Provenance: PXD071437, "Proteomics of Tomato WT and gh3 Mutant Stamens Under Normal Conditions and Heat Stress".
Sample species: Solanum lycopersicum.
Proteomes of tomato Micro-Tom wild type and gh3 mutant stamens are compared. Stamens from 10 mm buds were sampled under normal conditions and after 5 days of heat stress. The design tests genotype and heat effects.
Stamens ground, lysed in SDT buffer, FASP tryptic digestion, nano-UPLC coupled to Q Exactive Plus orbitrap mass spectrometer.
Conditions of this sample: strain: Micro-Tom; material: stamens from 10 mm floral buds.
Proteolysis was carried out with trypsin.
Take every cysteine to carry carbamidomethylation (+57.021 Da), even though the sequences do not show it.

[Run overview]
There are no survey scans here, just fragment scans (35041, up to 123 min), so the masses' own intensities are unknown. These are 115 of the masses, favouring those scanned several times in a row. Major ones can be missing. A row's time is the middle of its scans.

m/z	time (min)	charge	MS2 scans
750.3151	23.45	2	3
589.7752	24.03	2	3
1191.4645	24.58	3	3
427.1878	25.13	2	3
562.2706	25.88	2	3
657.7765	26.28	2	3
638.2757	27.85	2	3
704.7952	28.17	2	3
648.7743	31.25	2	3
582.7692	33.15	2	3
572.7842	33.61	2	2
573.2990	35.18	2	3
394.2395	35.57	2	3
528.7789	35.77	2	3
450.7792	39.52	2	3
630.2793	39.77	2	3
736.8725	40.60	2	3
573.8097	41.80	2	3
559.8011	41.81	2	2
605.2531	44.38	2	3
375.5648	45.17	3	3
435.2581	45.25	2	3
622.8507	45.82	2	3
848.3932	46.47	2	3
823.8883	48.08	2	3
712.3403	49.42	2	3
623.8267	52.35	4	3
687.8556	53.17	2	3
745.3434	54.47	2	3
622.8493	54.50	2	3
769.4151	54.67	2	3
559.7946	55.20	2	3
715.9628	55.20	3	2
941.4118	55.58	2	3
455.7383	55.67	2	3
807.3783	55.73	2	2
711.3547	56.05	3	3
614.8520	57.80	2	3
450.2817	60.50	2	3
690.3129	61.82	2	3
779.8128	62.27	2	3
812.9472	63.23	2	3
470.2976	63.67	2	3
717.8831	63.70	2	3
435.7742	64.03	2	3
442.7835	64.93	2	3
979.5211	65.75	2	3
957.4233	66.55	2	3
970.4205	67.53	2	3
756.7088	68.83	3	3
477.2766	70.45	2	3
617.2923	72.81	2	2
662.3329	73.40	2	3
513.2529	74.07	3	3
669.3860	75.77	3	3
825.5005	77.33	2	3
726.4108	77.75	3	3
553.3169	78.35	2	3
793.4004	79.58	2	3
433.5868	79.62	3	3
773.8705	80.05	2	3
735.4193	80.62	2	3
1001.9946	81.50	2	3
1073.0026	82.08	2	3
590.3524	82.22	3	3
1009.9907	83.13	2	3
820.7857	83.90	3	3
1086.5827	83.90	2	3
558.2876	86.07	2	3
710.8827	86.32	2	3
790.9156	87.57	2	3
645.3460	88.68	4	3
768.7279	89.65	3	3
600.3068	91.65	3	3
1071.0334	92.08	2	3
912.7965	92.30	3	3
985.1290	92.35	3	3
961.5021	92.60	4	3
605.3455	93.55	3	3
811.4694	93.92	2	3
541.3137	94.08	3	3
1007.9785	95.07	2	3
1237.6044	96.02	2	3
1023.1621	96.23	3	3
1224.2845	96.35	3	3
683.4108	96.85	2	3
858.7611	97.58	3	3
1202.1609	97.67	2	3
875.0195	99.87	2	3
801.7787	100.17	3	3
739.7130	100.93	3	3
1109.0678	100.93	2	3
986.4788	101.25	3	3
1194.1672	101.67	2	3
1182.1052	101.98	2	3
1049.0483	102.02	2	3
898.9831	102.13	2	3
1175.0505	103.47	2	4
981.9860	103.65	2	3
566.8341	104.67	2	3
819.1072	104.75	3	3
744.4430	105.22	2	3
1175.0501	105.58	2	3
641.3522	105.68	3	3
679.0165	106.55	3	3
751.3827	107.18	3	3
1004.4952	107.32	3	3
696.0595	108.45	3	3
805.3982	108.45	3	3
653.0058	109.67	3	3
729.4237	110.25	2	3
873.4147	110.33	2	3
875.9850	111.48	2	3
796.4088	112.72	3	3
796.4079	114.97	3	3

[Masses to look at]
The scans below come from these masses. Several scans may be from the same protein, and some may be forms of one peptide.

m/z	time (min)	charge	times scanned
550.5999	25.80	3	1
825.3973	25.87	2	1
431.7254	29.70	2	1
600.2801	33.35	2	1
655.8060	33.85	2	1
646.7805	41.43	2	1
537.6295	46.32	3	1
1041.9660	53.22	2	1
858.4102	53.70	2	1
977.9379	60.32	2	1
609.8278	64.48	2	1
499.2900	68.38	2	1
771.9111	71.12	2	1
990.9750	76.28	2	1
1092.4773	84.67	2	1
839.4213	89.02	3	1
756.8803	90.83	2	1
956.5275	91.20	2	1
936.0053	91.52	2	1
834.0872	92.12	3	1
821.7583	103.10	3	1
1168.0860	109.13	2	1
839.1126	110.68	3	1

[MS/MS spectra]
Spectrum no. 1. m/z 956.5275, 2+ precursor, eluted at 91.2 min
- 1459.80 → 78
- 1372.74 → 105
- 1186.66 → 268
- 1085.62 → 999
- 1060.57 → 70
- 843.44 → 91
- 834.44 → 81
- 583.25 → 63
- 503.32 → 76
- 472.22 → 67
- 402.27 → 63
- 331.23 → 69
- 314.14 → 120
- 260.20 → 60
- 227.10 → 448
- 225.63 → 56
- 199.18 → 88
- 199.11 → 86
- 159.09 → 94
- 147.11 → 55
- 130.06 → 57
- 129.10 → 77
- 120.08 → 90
Fragment ions: [(147.11, "y1"), (260.20, "y2"), (331.23, "y3"), (402.27, "y4"), (503.32, "y5"), (1085.62, "y11"), (1186.66, "y12"), (1372.74, "y13"), (1459.80, "y14"), (843.44, "y16^2"), (129.10, "y1-H2O"), (834.44, "y16-H2O^2"), (199.18, "a2"), (199.11, "TP internal"), (227.10, "PE internal"), (314.14, "PES internal"), (472.22, "SWTP internal"), (159.09, "imm. W")]
Candidate: LIPESWTPESGLVTAALK - 99%

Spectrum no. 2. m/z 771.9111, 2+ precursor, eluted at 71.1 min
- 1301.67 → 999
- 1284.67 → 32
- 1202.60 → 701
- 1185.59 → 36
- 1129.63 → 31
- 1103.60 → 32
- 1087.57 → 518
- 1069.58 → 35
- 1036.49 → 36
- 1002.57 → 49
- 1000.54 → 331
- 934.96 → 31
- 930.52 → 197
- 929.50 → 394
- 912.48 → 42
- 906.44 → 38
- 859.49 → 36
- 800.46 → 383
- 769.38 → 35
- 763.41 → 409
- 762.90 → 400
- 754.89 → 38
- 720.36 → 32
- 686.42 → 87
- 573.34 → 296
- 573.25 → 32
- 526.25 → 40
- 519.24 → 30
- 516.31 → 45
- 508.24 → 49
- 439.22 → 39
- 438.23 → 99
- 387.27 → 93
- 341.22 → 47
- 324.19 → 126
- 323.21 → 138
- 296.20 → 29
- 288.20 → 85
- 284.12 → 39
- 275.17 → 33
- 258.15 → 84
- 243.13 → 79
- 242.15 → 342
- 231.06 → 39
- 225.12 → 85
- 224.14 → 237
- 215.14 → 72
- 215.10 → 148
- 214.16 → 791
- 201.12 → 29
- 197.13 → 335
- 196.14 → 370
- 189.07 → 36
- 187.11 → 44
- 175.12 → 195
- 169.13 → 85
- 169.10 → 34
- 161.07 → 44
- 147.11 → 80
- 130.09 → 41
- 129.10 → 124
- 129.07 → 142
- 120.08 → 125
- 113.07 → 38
Fragment ions: [(175.12, "y1"), (288.20, "y2"), (387.27, "y3"), (516.31, "y4"), (573.34, "y5"), (686.42, "y6"), (800.46, "y7"), (929.50, "y8"), (1000.54, "y9"), (1087.57, "y10"), (1202.60, "y11"), (1301.67, "y12"), (242.15, "b2"), (341.22, "b3"), (912.48, "y8-NH3"), (224.14, "b2-H2O"), (225.12, "b2-NH3"), (323.21, "b3-H2O"), (324.19, "b3-NH3"), (438.23, "b4-H2O"), (526.25, "b5-NH3"), (214.16, "a2"), (762.90, "precursor-H2O^2"), (187.11, "VD-CO internal"), (215.10, "VD internal"), (763.41, "precursor-H2O^2 isotope")]
Candidate: QIVDSAENLGEVLR - 99%

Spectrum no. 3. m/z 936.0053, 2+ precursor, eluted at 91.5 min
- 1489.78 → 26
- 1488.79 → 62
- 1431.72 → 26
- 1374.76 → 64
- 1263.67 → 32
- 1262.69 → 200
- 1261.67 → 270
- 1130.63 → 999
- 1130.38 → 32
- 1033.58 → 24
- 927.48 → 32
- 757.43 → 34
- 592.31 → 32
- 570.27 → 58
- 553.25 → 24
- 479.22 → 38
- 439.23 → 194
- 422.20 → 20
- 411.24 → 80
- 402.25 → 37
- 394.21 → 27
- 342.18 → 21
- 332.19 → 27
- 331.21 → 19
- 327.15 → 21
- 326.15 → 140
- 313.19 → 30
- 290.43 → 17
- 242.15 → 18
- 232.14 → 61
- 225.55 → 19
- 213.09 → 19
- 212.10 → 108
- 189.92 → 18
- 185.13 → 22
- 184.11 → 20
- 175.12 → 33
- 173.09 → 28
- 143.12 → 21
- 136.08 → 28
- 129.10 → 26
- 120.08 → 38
Fragment ions: none
Candidate: no reliable match

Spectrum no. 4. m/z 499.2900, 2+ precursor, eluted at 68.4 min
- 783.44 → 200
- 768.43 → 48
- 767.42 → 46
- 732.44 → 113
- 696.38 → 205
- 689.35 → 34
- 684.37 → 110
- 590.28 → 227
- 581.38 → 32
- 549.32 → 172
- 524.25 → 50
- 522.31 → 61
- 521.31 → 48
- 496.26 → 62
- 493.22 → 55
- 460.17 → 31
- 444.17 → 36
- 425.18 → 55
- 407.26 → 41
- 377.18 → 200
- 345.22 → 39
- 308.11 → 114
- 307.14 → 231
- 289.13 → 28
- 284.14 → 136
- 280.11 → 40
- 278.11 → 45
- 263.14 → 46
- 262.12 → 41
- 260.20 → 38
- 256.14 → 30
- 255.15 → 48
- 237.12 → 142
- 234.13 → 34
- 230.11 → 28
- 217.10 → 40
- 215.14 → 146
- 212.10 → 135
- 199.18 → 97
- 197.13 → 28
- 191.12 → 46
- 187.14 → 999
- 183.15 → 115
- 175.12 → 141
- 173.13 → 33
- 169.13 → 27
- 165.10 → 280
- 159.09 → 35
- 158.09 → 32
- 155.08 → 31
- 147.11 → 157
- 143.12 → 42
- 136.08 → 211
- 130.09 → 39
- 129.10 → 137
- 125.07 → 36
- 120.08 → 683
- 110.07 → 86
Fragment ions: [(147.11, "y1"), (260.20, "y2"), (407.26, "y3"), (521.31, "y4"), (684.37, "y5"), (783.44, "y6"), (215.14, "b2"), (129.10, "y1-H2O"), (130.09, "y1-NH3"), (197.13, "b2-H2O"), (187.14, "a2"), (234.13, "NF-CO internal"), (262.12, "NF internal"), (263.14, "VY internal"), (278.11, "YN internal"), (377.18, "VYN internal"), (425.18, "YNF internal"), (524.25, "VYNF internal"), (120.08, "imm. F"), (136.08, "imm. Y")]
Candidate: TIVYNFIK - 99%
Apparently also in the isolation window: GATAFGFGIR (2+), giving y1 175.12, b3 230.11, y3 345.22, y5 549.32, y6 696.38, y7 767.42

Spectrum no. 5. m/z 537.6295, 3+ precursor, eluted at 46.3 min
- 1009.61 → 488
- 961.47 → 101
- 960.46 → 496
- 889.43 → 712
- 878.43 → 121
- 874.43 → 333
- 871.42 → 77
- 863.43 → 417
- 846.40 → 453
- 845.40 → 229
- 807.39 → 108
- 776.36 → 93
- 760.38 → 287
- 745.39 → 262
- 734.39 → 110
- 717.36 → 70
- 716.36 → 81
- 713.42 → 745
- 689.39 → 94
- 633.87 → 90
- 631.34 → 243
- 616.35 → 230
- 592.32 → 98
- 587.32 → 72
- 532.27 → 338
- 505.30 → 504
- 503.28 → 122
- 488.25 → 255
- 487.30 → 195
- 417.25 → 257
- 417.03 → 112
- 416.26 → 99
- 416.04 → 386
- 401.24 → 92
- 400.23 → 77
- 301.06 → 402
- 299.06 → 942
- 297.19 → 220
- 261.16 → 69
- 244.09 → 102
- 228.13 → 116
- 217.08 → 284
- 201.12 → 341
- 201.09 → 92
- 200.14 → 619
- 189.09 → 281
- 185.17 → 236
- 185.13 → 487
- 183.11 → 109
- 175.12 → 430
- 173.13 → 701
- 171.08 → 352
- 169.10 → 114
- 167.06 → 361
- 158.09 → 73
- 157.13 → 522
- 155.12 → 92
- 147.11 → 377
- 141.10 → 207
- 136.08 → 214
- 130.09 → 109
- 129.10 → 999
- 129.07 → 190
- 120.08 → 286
Fragment ions: [(147.11, "y1"), (503.28, "y5"), (713.42, "y7"), (1009.61, "y10"), (505.30, "y10^2"), (633.87, "y13^2"), (217.08, "b2"), (129.10, "y1-H2O"), (130.09, "y1-NH3"), (689.39, "y14-NH3^2"), (189.09, "a2")]
Candidate: TDQGSLPAKPIGEGLK - 90%
Apparently also in the isolation window: LAEEVDLER (2+), giving y1 175.12, b2 185.13, y3 417.25, y4 532.27, y5 631.34, y6 760.38, y7 889.43, y8 960.46

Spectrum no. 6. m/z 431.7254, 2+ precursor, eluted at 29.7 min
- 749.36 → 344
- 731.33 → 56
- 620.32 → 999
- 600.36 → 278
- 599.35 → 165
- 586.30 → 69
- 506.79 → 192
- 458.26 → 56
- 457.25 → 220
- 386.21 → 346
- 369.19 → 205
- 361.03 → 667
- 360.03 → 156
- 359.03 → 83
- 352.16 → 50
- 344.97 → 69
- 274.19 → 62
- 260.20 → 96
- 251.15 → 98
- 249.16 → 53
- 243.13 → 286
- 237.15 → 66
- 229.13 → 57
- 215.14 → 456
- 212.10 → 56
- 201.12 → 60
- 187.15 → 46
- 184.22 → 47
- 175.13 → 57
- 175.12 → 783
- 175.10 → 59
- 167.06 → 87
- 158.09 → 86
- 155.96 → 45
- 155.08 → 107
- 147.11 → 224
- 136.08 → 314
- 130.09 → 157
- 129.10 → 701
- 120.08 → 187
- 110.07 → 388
Fragment ions: [(175.12, "y1"), (386.21, "y3"), (457.25, "y4"), (229.13, "y4^2"), (620.32, "y5"), (749.36, "y6"), (243.13, "b2"), (158.09, "y1-NH3"), (369.19, "y3-NH3"), (215.14, "a2"), (212.10, "PN internal"), (136.08, "imm. Y")]
Candidate: IEYAPNR - 99%

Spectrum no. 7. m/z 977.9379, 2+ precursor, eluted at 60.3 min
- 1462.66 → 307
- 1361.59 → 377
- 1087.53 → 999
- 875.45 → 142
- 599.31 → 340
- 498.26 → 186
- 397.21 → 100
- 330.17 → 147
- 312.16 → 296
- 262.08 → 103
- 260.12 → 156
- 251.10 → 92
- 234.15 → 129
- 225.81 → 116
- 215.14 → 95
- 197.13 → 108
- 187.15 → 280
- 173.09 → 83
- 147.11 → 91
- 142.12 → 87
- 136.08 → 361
Fragment ions: [(147.11, "y1"), (234.15, "y2"), (397.21, "y3"), (498.26, "y4"), (599.31, "y5"), (875.45, "y7"), (1087.53, "y9"), (1361.59, "y11"), (1462.66, "y12"), (215.14, "b2"), (330.17, "b3"), (197.13, "b2-H2O"), (312.16, "b3-H2O"), (187.15, "a2"), (251.10, "YS internal"), (262.08, "TC internal"), (136.08, "imm. Y")]
Candidate: LTDYTCNPDYLTTYSK - 99%

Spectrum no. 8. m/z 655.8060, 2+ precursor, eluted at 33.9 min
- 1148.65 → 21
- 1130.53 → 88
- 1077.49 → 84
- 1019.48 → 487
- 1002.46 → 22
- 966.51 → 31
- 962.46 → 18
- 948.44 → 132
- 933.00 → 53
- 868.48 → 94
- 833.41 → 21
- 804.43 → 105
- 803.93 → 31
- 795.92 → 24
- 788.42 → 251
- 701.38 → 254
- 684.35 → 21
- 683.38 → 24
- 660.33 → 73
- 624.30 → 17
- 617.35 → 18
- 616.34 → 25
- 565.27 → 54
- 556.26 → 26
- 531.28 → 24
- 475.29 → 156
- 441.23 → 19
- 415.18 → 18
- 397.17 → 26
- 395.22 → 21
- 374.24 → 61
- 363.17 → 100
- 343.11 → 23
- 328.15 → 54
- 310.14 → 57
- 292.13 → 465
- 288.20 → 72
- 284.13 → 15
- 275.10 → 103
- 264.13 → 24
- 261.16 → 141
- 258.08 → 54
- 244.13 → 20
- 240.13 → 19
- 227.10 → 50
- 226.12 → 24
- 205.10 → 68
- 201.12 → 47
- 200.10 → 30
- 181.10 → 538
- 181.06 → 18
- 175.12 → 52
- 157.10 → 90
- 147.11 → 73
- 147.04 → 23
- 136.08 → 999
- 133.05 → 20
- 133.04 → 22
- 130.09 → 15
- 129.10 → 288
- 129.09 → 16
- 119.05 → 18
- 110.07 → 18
Fragment ions: [(147.11, "y1"), (261.16, "y2"), (374.24, "y3"), (475.29, "y4"), (701.38, "y6"), (788.42, "y7"), (948.44, "y8"), (1019.48, "y9"), (292.13, "b2"), (363.17, "b3"), (129.10, "y1-H2O"), (130.09, "y1-NH3"), (244.13, "y2-NH3"), (683.38, "y6-H2O"), (684.35, "y6-NH3"), (1002.46, "y9-NH3"), (1130.53, "y10-NH3"), (565.27, "y10-H2O^2"), (275.10, "b2-NH3"), (264.13, "a2"), (200.10, "QA internal"), (227.10, "PE internal"), (310.14, "PET-H2O internal"), (328.15, "PET internal"), (415.18, "SPET internal"), (441.23, "PETL internal"), (133.04, "imm. C(cam)"), (136.08, "imm. Y")]
Candidate: YQACSPETLNK - 99%

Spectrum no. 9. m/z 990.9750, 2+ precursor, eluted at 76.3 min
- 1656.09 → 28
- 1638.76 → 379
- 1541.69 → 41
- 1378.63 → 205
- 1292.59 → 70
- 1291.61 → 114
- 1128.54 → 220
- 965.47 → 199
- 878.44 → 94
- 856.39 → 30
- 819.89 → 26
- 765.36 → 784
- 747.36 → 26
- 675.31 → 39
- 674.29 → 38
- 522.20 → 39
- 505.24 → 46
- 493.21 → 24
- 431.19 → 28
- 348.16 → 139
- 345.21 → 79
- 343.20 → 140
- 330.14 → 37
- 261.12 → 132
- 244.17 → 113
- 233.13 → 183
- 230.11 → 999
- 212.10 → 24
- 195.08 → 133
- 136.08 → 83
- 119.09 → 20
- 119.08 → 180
Fragment ions: [(244.17, "y2"), (345.21, "y3"), (505.24, "y4"), (765.36, "y6"), (878.44, "y7"), (965.47, "y8"), (1128.54, "y9"), (1291.61, "y10"), (1378.63, "y11"), (1541.69, "y12"), (1638.76, "y13"), (819.89, "y13^2"), (230.11, "b2"), (343.20, "b3"), (747.36, "y6-H2O"), (212.10, "b2-H2O"), (233.13, "PY-CO internal"), (261.12, "PY internal"), (330.14, "PYS-H2O internal"), (348.16, "PYS internal"), (522.20, "PYCT internal"), (674.29, "PYSYY internal"), (136.08, "imm. Y")]
Candidate: TQLPYSYYSLPYCTPK - 99%

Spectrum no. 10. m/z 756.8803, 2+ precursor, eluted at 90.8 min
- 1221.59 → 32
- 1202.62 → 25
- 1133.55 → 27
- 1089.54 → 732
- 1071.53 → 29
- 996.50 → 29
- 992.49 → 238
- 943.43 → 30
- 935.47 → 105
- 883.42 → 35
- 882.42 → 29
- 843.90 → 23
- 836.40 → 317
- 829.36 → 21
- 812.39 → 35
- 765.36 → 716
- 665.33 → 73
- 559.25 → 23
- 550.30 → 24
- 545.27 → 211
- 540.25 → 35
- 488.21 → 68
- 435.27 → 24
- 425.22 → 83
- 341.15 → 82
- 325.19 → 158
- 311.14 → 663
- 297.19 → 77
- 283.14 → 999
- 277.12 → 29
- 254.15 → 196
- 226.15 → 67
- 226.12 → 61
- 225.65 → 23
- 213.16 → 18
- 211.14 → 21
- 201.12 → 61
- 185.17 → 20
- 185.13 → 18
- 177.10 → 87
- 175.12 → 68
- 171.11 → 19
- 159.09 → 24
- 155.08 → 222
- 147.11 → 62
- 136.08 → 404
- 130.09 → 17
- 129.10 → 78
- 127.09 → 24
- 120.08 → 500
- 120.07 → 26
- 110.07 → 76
Fragment ions: [(147.11, "y1"), (425.22, "y3"), (540.25, "y4"), (765.36, "y6"), (836.40, "y7"), (935.47, "y8"), (992.49, "y9"), (1089.54, "y10"), (545.27, "y10^2"), (1202.62, "y11"), (311.14, "b2"), (129.10, "y1-H2O"), (130.09, "y1-NH3"), (283.14, "a2"), (127.09, "PG-CO internal"), (155.08, "PG internal"), (171.11, "VA internal"), (211.14, "LP internal"), (226.12, "PQ internal"), (254.15, "PGV internal"), (325.19, "PGVA internal"), (341.15, "PQD internal"), (488.21, "PQDF internal"), (550.30, "PGVAPQ internal"), (120.08, "imm. F"), (136.08, "imm. Y")]
Candidate: FYLPGVAPQDFMK - 99%

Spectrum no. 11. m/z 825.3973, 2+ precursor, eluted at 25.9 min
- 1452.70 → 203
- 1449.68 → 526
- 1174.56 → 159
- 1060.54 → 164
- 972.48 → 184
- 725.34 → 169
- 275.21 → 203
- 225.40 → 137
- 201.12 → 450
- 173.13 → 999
Fragment ions: [(275.21, "y2"), (972.48, "y8"), (1174.56, "y10"), (1449.68, "y13"), (725.34, "y13^2"), (201.12, "b2"), (173.13, "a2")]
Candidate: TVTSSDSPQEVEDKK - 90%

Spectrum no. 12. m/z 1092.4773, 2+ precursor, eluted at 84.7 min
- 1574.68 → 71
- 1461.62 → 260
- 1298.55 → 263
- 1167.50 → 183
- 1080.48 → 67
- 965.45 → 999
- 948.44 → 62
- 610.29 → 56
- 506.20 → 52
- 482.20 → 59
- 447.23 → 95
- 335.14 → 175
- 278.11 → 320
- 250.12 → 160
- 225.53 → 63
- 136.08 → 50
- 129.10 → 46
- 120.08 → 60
Fragment ions: [(447.23, "y4"), (610.29, "y5"), (965.45, "y9"), (1080.48, "y10"), (1167.50, "y11"), (1298.55, "y12"), (1461.62, "y13"), (278.11, "b2"), (335.14, "b3"), (482.20, "b4"), (1574.68, "b14"), (129.10, "y1-H2O"), (948.44, "y9-NH3"), (250.12, "a2"), (120.08, "imm. F"), (136.08, "imm. Y")]
Candidate: NYGFQLYMSDPSGNYGGWK - 99%

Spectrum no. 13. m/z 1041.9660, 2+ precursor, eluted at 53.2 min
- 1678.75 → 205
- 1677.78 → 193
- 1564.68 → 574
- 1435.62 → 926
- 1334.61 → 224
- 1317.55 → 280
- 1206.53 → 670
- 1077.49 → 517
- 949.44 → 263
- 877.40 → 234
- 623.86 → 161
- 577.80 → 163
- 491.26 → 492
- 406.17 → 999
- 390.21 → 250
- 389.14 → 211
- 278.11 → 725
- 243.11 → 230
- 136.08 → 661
Fragment ions: [(390.21, "y3"), (491.26, "y4"), (1077.49, "y9"), (1435.62, "y12"), (1564.68, "y13"), (1677.78, "y14"), (278.11, "b2"), (406.17, "b3"), (877.40, "b7"), (1206.53, "b10"), (1334.61, "b11"), (389.14, "b3-NH3"), (1317.55, "b11-NH3"), (243.11, "NQ internal"), (136.08, "imm. Y")]
Candidate: YNQLETQEEAQEETGWK - 99%

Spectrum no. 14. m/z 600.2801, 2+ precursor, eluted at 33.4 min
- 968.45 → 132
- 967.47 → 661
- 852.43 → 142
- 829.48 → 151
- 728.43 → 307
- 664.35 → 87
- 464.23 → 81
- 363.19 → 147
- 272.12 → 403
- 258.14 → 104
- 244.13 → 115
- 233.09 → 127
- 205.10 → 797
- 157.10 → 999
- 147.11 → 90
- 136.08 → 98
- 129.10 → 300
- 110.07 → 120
Fragment ions: [(147.11, "y1"), (363.19, "y3"), (464.23, "y4"), (664.35, "y6"), (852.43, "y8"), (967.47, "y9"), (233.09, "b2"), (129.10, "y1-H2O"), (258.14, "y2-H2O"), (205.10, "a2")]
Candidate: TMDSTSLTSEK - 90%

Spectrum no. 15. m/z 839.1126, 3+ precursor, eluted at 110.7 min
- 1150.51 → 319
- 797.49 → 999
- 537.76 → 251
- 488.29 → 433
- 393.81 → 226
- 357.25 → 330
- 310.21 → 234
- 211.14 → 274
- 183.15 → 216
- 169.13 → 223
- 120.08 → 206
Fragment ions: [(357.25, "y3"), (488.29, "y4"), (797.49, "y7"), (1150.51, "b9"), (183.15, "LP-CO internal"), (211.14, "LP internal"), (310.21, "PLV internal")]
Candidate: IEDEYRVNMILDNLPLVMPIK - 60%

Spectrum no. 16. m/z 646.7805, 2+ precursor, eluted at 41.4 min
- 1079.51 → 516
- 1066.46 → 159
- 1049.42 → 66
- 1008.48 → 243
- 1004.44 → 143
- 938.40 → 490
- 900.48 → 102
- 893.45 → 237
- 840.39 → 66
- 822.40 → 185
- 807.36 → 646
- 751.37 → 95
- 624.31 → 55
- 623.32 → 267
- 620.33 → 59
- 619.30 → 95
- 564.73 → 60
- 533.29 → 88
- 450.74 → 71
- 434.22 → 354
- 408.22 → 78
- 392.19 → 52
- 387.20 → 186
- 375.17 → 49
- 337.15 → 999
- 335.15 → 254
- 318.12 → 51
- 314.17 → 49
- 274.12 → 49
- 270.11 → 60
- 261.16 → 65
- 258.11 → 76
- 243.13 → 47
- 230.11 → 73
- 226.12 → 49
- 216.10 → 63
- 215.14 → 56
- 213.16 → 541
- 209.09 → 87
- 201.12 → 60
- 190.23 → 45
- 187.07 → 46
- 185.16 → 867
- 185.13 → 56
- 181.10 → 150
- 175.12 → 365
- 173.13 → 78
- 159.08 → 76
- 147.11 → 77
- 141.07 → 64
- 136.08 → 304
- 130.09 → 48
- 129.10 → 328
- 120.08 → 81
Fragment ions: [(175.12, "y1"), (335.15, "y2"), (434.22, "y3"), (533.29, "y4"), (807.36, "y6"), (938.40, "y7"), (1066.46, "y8"), (318.12, "y2-NH3"), (209.09, "b2-H2O"), (337.15, "b3-H2O")]
Candidate: EPQMCNVVCR - 99%

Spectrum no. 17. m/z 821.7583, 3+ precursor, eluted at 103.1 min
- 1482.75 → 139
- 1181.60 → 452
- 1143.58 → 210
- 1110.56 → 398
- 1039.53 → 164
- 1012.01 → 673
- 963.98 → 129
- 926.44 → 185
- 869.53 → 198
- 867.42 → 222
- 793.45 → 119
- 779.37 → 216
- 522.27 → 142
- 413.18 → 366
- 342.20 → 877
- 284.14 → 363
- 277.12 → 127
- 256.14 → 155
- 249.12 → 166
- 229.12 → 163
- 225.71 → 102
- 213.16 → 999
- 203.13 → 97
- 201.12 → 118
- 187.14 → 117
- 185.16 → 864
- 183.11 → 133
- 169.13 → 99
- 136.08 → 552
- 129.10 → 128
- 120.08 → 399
Fragment ions: [(522.27, "y4"), (779.37, "y6"), (926.44, "y7"), (1039.53, "y8"), (1110.56, "y9"), (1181.60, "y10"), (1482.75, "y13"), (1012.01, "y18^2"), (213.16, "b2"), (342.20, "b3"), (129.10, "y1-H2O"), (185.16, "a2"), (183.11, "TV-H2O internal"), (201.12, "TV internal"), (229.12, "VE internal"), (249.12, "FE-CO internal"), (256.14, "PW-CO internal"), (277.12, "FE internal"), (284.14, "PW internal"), (413.18, "PWE internal"), (120.08, "imm. F")]
Candidate: LVEVPWEGATTVAALFEQSCKK - 90%

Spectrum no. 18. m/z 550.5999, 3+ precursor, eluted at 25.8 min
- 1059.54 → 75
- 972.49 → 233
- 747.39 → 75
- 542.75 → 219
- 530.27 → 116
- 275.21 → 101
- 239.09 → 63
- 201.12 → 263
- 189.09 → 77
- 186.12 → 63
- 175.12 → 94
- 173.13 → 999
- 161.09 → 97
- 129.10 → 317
Same neutral mass as scan 11, at another charge and at about the same time. Recurring here: that scan's b2, y2 and y8.
Fragment ions: [(275.21, "y2"), (747.39, "y6"), (972.49, "y8"), (1059.54, "y9"), (530.27, "y9^2"), (201.12, "b2"), (129.10, "y1-H2O"), (173.13, "a2"), (161.09, "TS-CO internal"), (189.09, "TS internal")]
Candidate: TVTSSDSPQEVEDKK - 90%

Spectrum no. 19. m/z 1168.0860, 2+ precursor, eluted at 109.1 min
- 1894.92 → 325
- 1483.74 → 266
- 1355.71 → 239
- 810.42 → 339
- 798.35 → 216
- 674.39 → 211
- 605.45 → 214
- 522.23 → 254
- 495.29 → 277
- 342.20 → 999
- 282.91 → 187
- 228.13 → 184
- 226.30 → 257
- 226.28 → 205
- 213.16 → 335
Relative to scan 17, this peptide measures about 128.10 Da lighter. Shared peaks include that scan's b2 and b3. Shifted by that mass: that scan's y7 to 798.35 (y6 here).
Fragment ions: [(522.23, "y4"), (798.35, "y6"), (1894.92, "y17"), (213.16, "b2"), (342.20, "b3")]
Candidate: LVEVPWEGATTVAALFEQSCK - 90%

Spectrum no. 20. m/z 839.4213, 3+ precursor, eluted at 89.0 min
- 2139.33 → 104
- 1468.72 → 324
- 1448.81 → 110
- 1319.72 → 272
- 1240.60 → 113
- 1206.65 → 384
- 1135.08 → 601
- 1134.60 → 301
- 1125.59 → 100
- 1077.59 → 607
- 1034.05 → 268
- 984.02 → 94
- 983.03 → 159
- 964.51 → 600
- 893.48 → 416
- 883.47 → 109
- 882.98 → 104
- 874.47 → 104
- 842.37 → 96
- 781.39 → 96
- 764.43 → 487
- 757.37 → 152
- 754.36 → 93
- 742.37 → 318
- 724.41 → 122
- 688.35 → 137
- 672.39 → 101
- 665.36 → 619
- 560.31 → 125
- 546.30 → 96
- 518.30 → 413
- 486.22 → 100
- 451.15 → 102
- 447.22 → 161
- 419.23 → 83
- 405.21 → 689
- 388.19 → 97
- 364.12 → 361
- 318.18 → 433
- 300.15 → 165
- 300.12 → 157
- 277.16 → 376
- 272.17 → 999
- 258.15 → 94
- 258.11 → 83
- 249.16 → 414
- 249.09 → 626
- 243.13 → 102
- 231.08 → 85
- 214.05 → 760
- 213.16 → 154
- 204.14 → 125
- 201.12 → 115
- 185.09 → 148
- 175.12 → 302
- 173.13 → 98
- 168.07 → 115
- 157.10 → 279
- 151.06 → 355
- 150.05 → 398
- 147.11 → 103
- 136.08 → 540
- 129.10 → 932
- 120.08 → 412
Fragment ions: [(147.11, "y1"), (204.14, "y2"), (318.18, "y3"), (405.21, "y4"), (518.30, "y5"), (665.36, "y6"), (764.43, "y7"), (893.48, "y8"), (964.51, "y9"), (1077.59, "y10"), (1206.65, "y11"), (1319.72, "y12"), (724.41, "y13^2"), (882.98, "y16^2"), (983.03, "y18^2"), (1134.60, "y21^2"), (249.09, "b2"), (364.12, "b3"), (451.15, "b4"), (129.10, "y1-H2O"), (388.19, "y4-NH3"), (874.47, "y16-NH3^2"), (1125.59, "y21-H2O^2"), (185.09, "b2-CH4SO"), (231.08, "b2-H2O"), (300.12, "b3-CH4SO"), (173.13, "SL-CO internal"), (201.12, "SL internal"), (243.13, "LE internal"), (258.15, "EK internal"), (300.15, "AEV internal"), (447.22, "AEVF internal"), (120.08, "imm. F")]
Candidate: TM[+15.9949]DSTSLTSEKLELAEVFLSNGK - 99%

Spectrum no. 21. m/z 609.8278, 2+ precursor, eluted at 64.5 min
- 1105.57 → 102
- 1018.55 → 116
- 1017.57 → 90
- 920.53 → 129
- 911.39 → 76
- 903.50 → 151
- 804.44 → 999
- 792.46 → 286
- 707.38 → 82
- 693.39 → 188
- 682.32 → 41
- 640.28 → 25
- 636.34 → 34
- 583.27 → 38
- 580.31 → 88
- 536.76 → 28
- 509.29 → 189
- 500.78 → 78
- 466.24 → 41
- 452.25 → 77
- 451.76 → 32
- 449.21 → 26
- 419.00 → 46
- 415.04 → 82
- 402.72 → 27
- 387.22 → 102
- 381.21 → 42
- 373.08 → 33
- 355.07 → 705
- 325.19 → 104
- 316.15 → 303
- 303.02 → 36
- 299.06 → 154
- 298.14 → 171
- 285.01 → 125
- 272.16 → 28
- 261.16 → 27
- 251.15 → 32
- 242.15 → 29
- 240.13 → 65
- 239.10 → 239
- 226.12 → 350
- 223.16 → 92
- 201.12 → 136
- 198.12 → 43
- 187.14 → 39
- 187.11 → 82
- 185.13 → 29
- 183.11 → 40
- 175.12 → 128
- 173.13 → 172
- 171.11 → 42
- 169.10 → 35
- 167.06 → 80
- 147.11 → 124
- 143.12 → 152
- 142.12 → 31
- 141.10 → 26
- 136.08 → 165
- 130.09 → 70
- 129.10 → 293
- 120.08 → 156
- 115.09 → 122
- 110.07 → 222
Fragment ions: [(175.12, "y1"), (466.24, "y4"), (636.34, "y6"), (707.38, "y7"), (804.44, "y8"), (402.72, "y8^2"), (903.50, "y9"), (452.25, "y9^2"), (1018.55, "y10"), (1105.57, "y11"), (201.12, "b2"), (316.15, "b3"), (449.21, "y4-NH3"), (183.11, "b2-H2O"), (298.14, "b3-H2O"), (173.13, "a2"), (240.13, "PAA internal"), (242.15, "AAV internal"), (120.08, "imm. F")]
Candidate: ISDVPAAVFGSR - 99%

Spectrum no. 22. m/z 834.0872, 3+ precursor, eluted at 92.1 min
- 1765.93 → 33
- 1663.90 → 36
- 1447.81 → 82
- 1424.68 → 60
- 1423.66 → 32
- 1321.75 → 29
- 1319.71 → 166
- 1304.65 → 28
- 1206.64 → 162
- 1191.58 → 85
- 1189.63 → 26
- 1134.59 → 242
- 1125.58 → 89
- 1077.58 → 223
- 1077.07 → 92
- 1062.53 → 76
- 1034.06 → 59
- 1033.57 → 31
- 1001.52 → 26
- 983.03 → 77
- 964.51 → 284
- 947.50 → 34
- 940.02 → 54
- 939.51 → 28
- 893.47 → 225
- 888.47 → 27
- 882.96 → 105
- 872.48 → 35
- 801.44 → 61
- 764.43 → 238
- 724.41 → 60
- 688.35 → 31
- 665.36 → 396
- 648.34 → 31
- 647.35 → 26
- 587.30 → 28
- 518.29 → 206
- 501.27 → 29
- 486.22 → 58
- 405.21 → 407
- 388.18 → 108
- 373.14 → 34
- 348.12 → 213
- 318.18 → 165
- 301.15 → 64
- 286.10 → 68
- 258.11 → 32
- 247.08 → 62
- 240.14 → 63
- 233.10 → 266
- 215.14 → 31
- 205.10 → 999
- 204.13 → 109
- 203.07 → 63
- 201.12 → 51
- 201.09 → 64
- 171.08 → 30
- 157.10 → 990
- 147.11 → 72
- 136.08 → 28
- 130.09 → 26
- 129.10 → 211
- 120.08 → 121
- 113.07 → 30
Compared with scan 20, the neutral mass is about 16.00 Da lighter. The peaks in common include that scan's y9, y10, y11, y12, y13^2, y16^2, y18^2 and y21^2. Moved by the same mass: that scan's b3 to 348.12.
Fragment ions: [(147.11, "y1"), (204.13, "y2"), (318.18, "y3"), (405.21, "y4"), (518.29, "y5"), (665.36, "y6"), (764.43, "y7"), (893.47, "y8"), (964.51, "y9"), (1077.58, "y10"), (1206.64, "y11"), (1319.71, "y12"), (1447.81, "y13"), (724.41, "y13^2"), (1663.90, "y15"), (882.96, "y16^2"), (939.51, "y17^2"), (983.03, "y18^2"), (1033.57, "y19^2"), (1077.07, "y20^2"), (1134.59, "y21^2"), (233.10, "b2"), (348.12, "b3"), (1423.66, "b13"), (129.10, "y1-H2O"), (130.09, "y1-NH3"), (301.15, "y3-NH3"), (388.18, "y4-NH3"), (501.27, "y5-NH3"), (647.35, "y6-H2O"), (648.34, "y6-NH3"), (1189.63, "y11-NH3"), (1125.58, "y21-H2O^2"), (1191.58, "y22-NH3^2"), (205.10, "a2"), (201.09, "AE internal"), (201.12, "SL internal"), (203.07, "DS internal"), (215.14, "LT internal"), (247.08, "MD internal"), (120.08, "imm. F"), (940.02, "y17^2 isotope")]
Candidate: TMDSTSLTSEKLELAEVFLSNGK - 99%

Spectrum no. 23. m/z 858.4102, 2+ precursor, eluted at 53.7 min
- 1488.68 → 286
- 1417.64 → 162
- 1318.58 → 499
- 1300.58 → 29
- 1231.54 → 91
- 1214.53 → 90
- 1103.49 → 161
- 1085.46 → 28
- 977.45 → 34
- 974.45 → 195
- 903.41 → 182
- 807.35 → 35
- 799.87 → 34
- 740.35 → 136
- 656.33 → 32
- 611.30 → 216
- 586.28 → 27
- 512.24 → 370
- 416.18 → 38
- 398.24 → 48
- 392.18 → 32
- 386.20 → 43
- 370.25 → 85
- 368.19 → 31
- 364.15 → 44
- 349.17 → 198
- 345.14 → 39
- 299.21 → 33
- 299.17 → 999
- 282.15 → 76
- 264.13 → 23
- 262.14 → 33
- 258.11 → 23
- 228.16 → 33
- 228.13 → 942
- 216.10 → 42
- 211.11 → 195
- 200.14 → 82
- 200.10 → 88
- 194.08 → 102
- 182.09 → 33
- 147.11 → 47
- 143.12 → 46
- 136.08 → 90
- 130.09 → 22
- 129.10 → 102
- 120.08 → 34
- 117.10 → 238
Fragment ions: [(147.11, "y1"), (262.14, "y2"), (349.17, "y3"), (512.24, "y4"), (611.30, "y5"), (740.35, "y6"), (903.41, "y7"), (974.45, "y8"), (1103.49, "y9"), (1231.54, "y10"), (1318.58, "y11"), (1417.64, "y12"), (1488.68, "y13"), (228.13, "b2"), (299.17, "b3"), (398.24, "b4"), (129.10, "y1-H2O"), (130.09, "y1-NH3"), (1214.53, "y10-NH3"), (1300.58, "y11-H2O"), (799.87, "y14-H2O^2"), (211.11, "b2-NH3"), (282.15, "b3-NH3"), (200.14, "a2"), (370.25, "a4"), (200.10, "QA internal"), (216.10, "SQ internal"), (345.14, "SQE internal"), (364.15, "EAY internal"), (386.20, "QAVS internal"), (392.18, "YEV internal"), (416.18, "SQEA internal"), (136.08, "imm. Y")]
Candidate: VQAVSQEAYEVYSDK - 99%

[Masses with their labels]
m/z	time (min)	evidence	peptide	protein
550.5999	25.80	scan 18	TVTSSDSPQEVEDKK	Transmembrane 9 superfamily member (A0A3Q7H3G4)
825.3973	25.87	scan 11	TVTSSDSPQEVEDKK	Transmembrane 9 superfamily member (A0A3Q7H3G4)
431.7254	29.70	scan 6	IEYAPNR	rpl2
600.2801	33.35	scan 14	TMDSTSLTSEK	Proteasome subunit alpha type (A0A3Q7F6F6)
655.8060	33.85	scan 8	YQACSPETLNK	Proteasome subunit alpha type (A0A3Q7F6F6)
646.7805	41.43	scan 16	EPQMCNVVCR	Transmembrane 9 superfamily member (A0A3Q7H3G4)
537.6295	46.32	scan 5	TDQGSLPAKPIGEGLK	rpl2
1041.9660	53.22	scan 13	YNQLETQEEAQEETGWK	Transmembrane 9 superfamily member (A0A3Q7H3G4)
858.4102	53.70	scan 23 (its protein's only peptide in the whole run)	VQAVSQEAYEVYSDK	Non-green plastid inner envelope membrane protein (A0A3Q7HZ40) (rests on one peptide)
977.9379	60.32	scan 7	LTDYTCNPDYLTTYSK	Uncharacterized protein (A0A3Q7G6P4)
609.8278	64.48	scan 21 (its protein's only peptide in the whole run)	ISDVPAAVFGSR	dolichyl-phosphate beta-glucosyltransferase (A0A3Q7GNR9) (rests on one peptide)
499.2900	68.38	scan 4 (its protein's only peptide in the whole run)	TIVYNFIK	anthranilate synthase (A0A3Q7J3Y4) (rests on one peptide)
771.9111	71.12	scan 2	QIVDSAENLGEVLR	Transmembrane 9 superfamily member (A0A3Q7H3G4)
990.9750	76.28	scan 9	TQLPYSYYSLPYCTPK	Transmembrane 9 superfamily member (A0A3Q7H3G4)
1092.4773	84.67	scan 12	NYGFQLYMSDPSGNYGGWK	Proteasome subunit alpha type (A0A3Q7F6F6)
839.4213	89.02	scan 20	TM[+15.9949]DSTSLTSEKLELAEVFLSNGK	Proteasome subunit alpha type (A0A3Q7F6F6)
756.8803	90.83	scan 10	FYLPGVAPQDFMK	Transmembrane 9 superfamily member (A0A3Q7H3G4)
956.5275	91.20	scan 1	LIPESWTPESGLVTAALK	AMP-dependent synthetase/ligase domain-containing protein (A0A3Q7HCX0)
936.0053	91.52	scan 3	no label	-
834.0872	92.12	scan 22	TMDSTSLTSEKLELAEVFLSNGK	Proteasome subunit alpha type (A0A3Q7F6F6)
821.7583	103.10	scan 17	LVEVPWEGATTVAALFEQSCKK	AMP-dependent synthetase/ligase domain-containing protein (A0A3Q7HCX0)
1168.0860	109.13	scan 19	LVEVPWEGATTVAALFEQSCK	AMP-dependent synthetase/ligase domain-containing protein (A0A3Q7HCX0)
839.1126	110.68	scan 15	IEDEYRVNMILDNLPLVMPIK (uncertain)	Transmembrane 9 superfamily member (A0A3Q7H3G4), if the peptide is right

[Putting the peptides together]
- Scans 1, 17 and 19: 3 peptides of AMP-dependent synthetase/ligase domain-containing protein (LOC101264646, A0A3Q7HCX0). These scans cover residues 81-102 and 690-707 of its 726 residues.
- Scans 2, 9, 10, 11, 13, 16 and 18: 6 peptides of Transmembrane 9 superfamily member (A0A3Q7H3G4). These scans cover residues 29-41, 57-86, 120-129, 250-264 and 330-346 of its 660 residues. Scan 15 may belong here too.
- Scans 5 and 6: 2 peptides of 60S ribosomal protein L2, mitochondrial (rpl2, A0A290WL33). These scans cover residues 57-63 and 269-284 of its 333 residues.
- Scans 8, 12, 14, 20 and 22: 4 peptides of Proteasome subunit alpha type (LOC101257034, A0A3Q7F6F6). These scans cover residues 142-160, 199-221 and 224-234 of its 248 residues.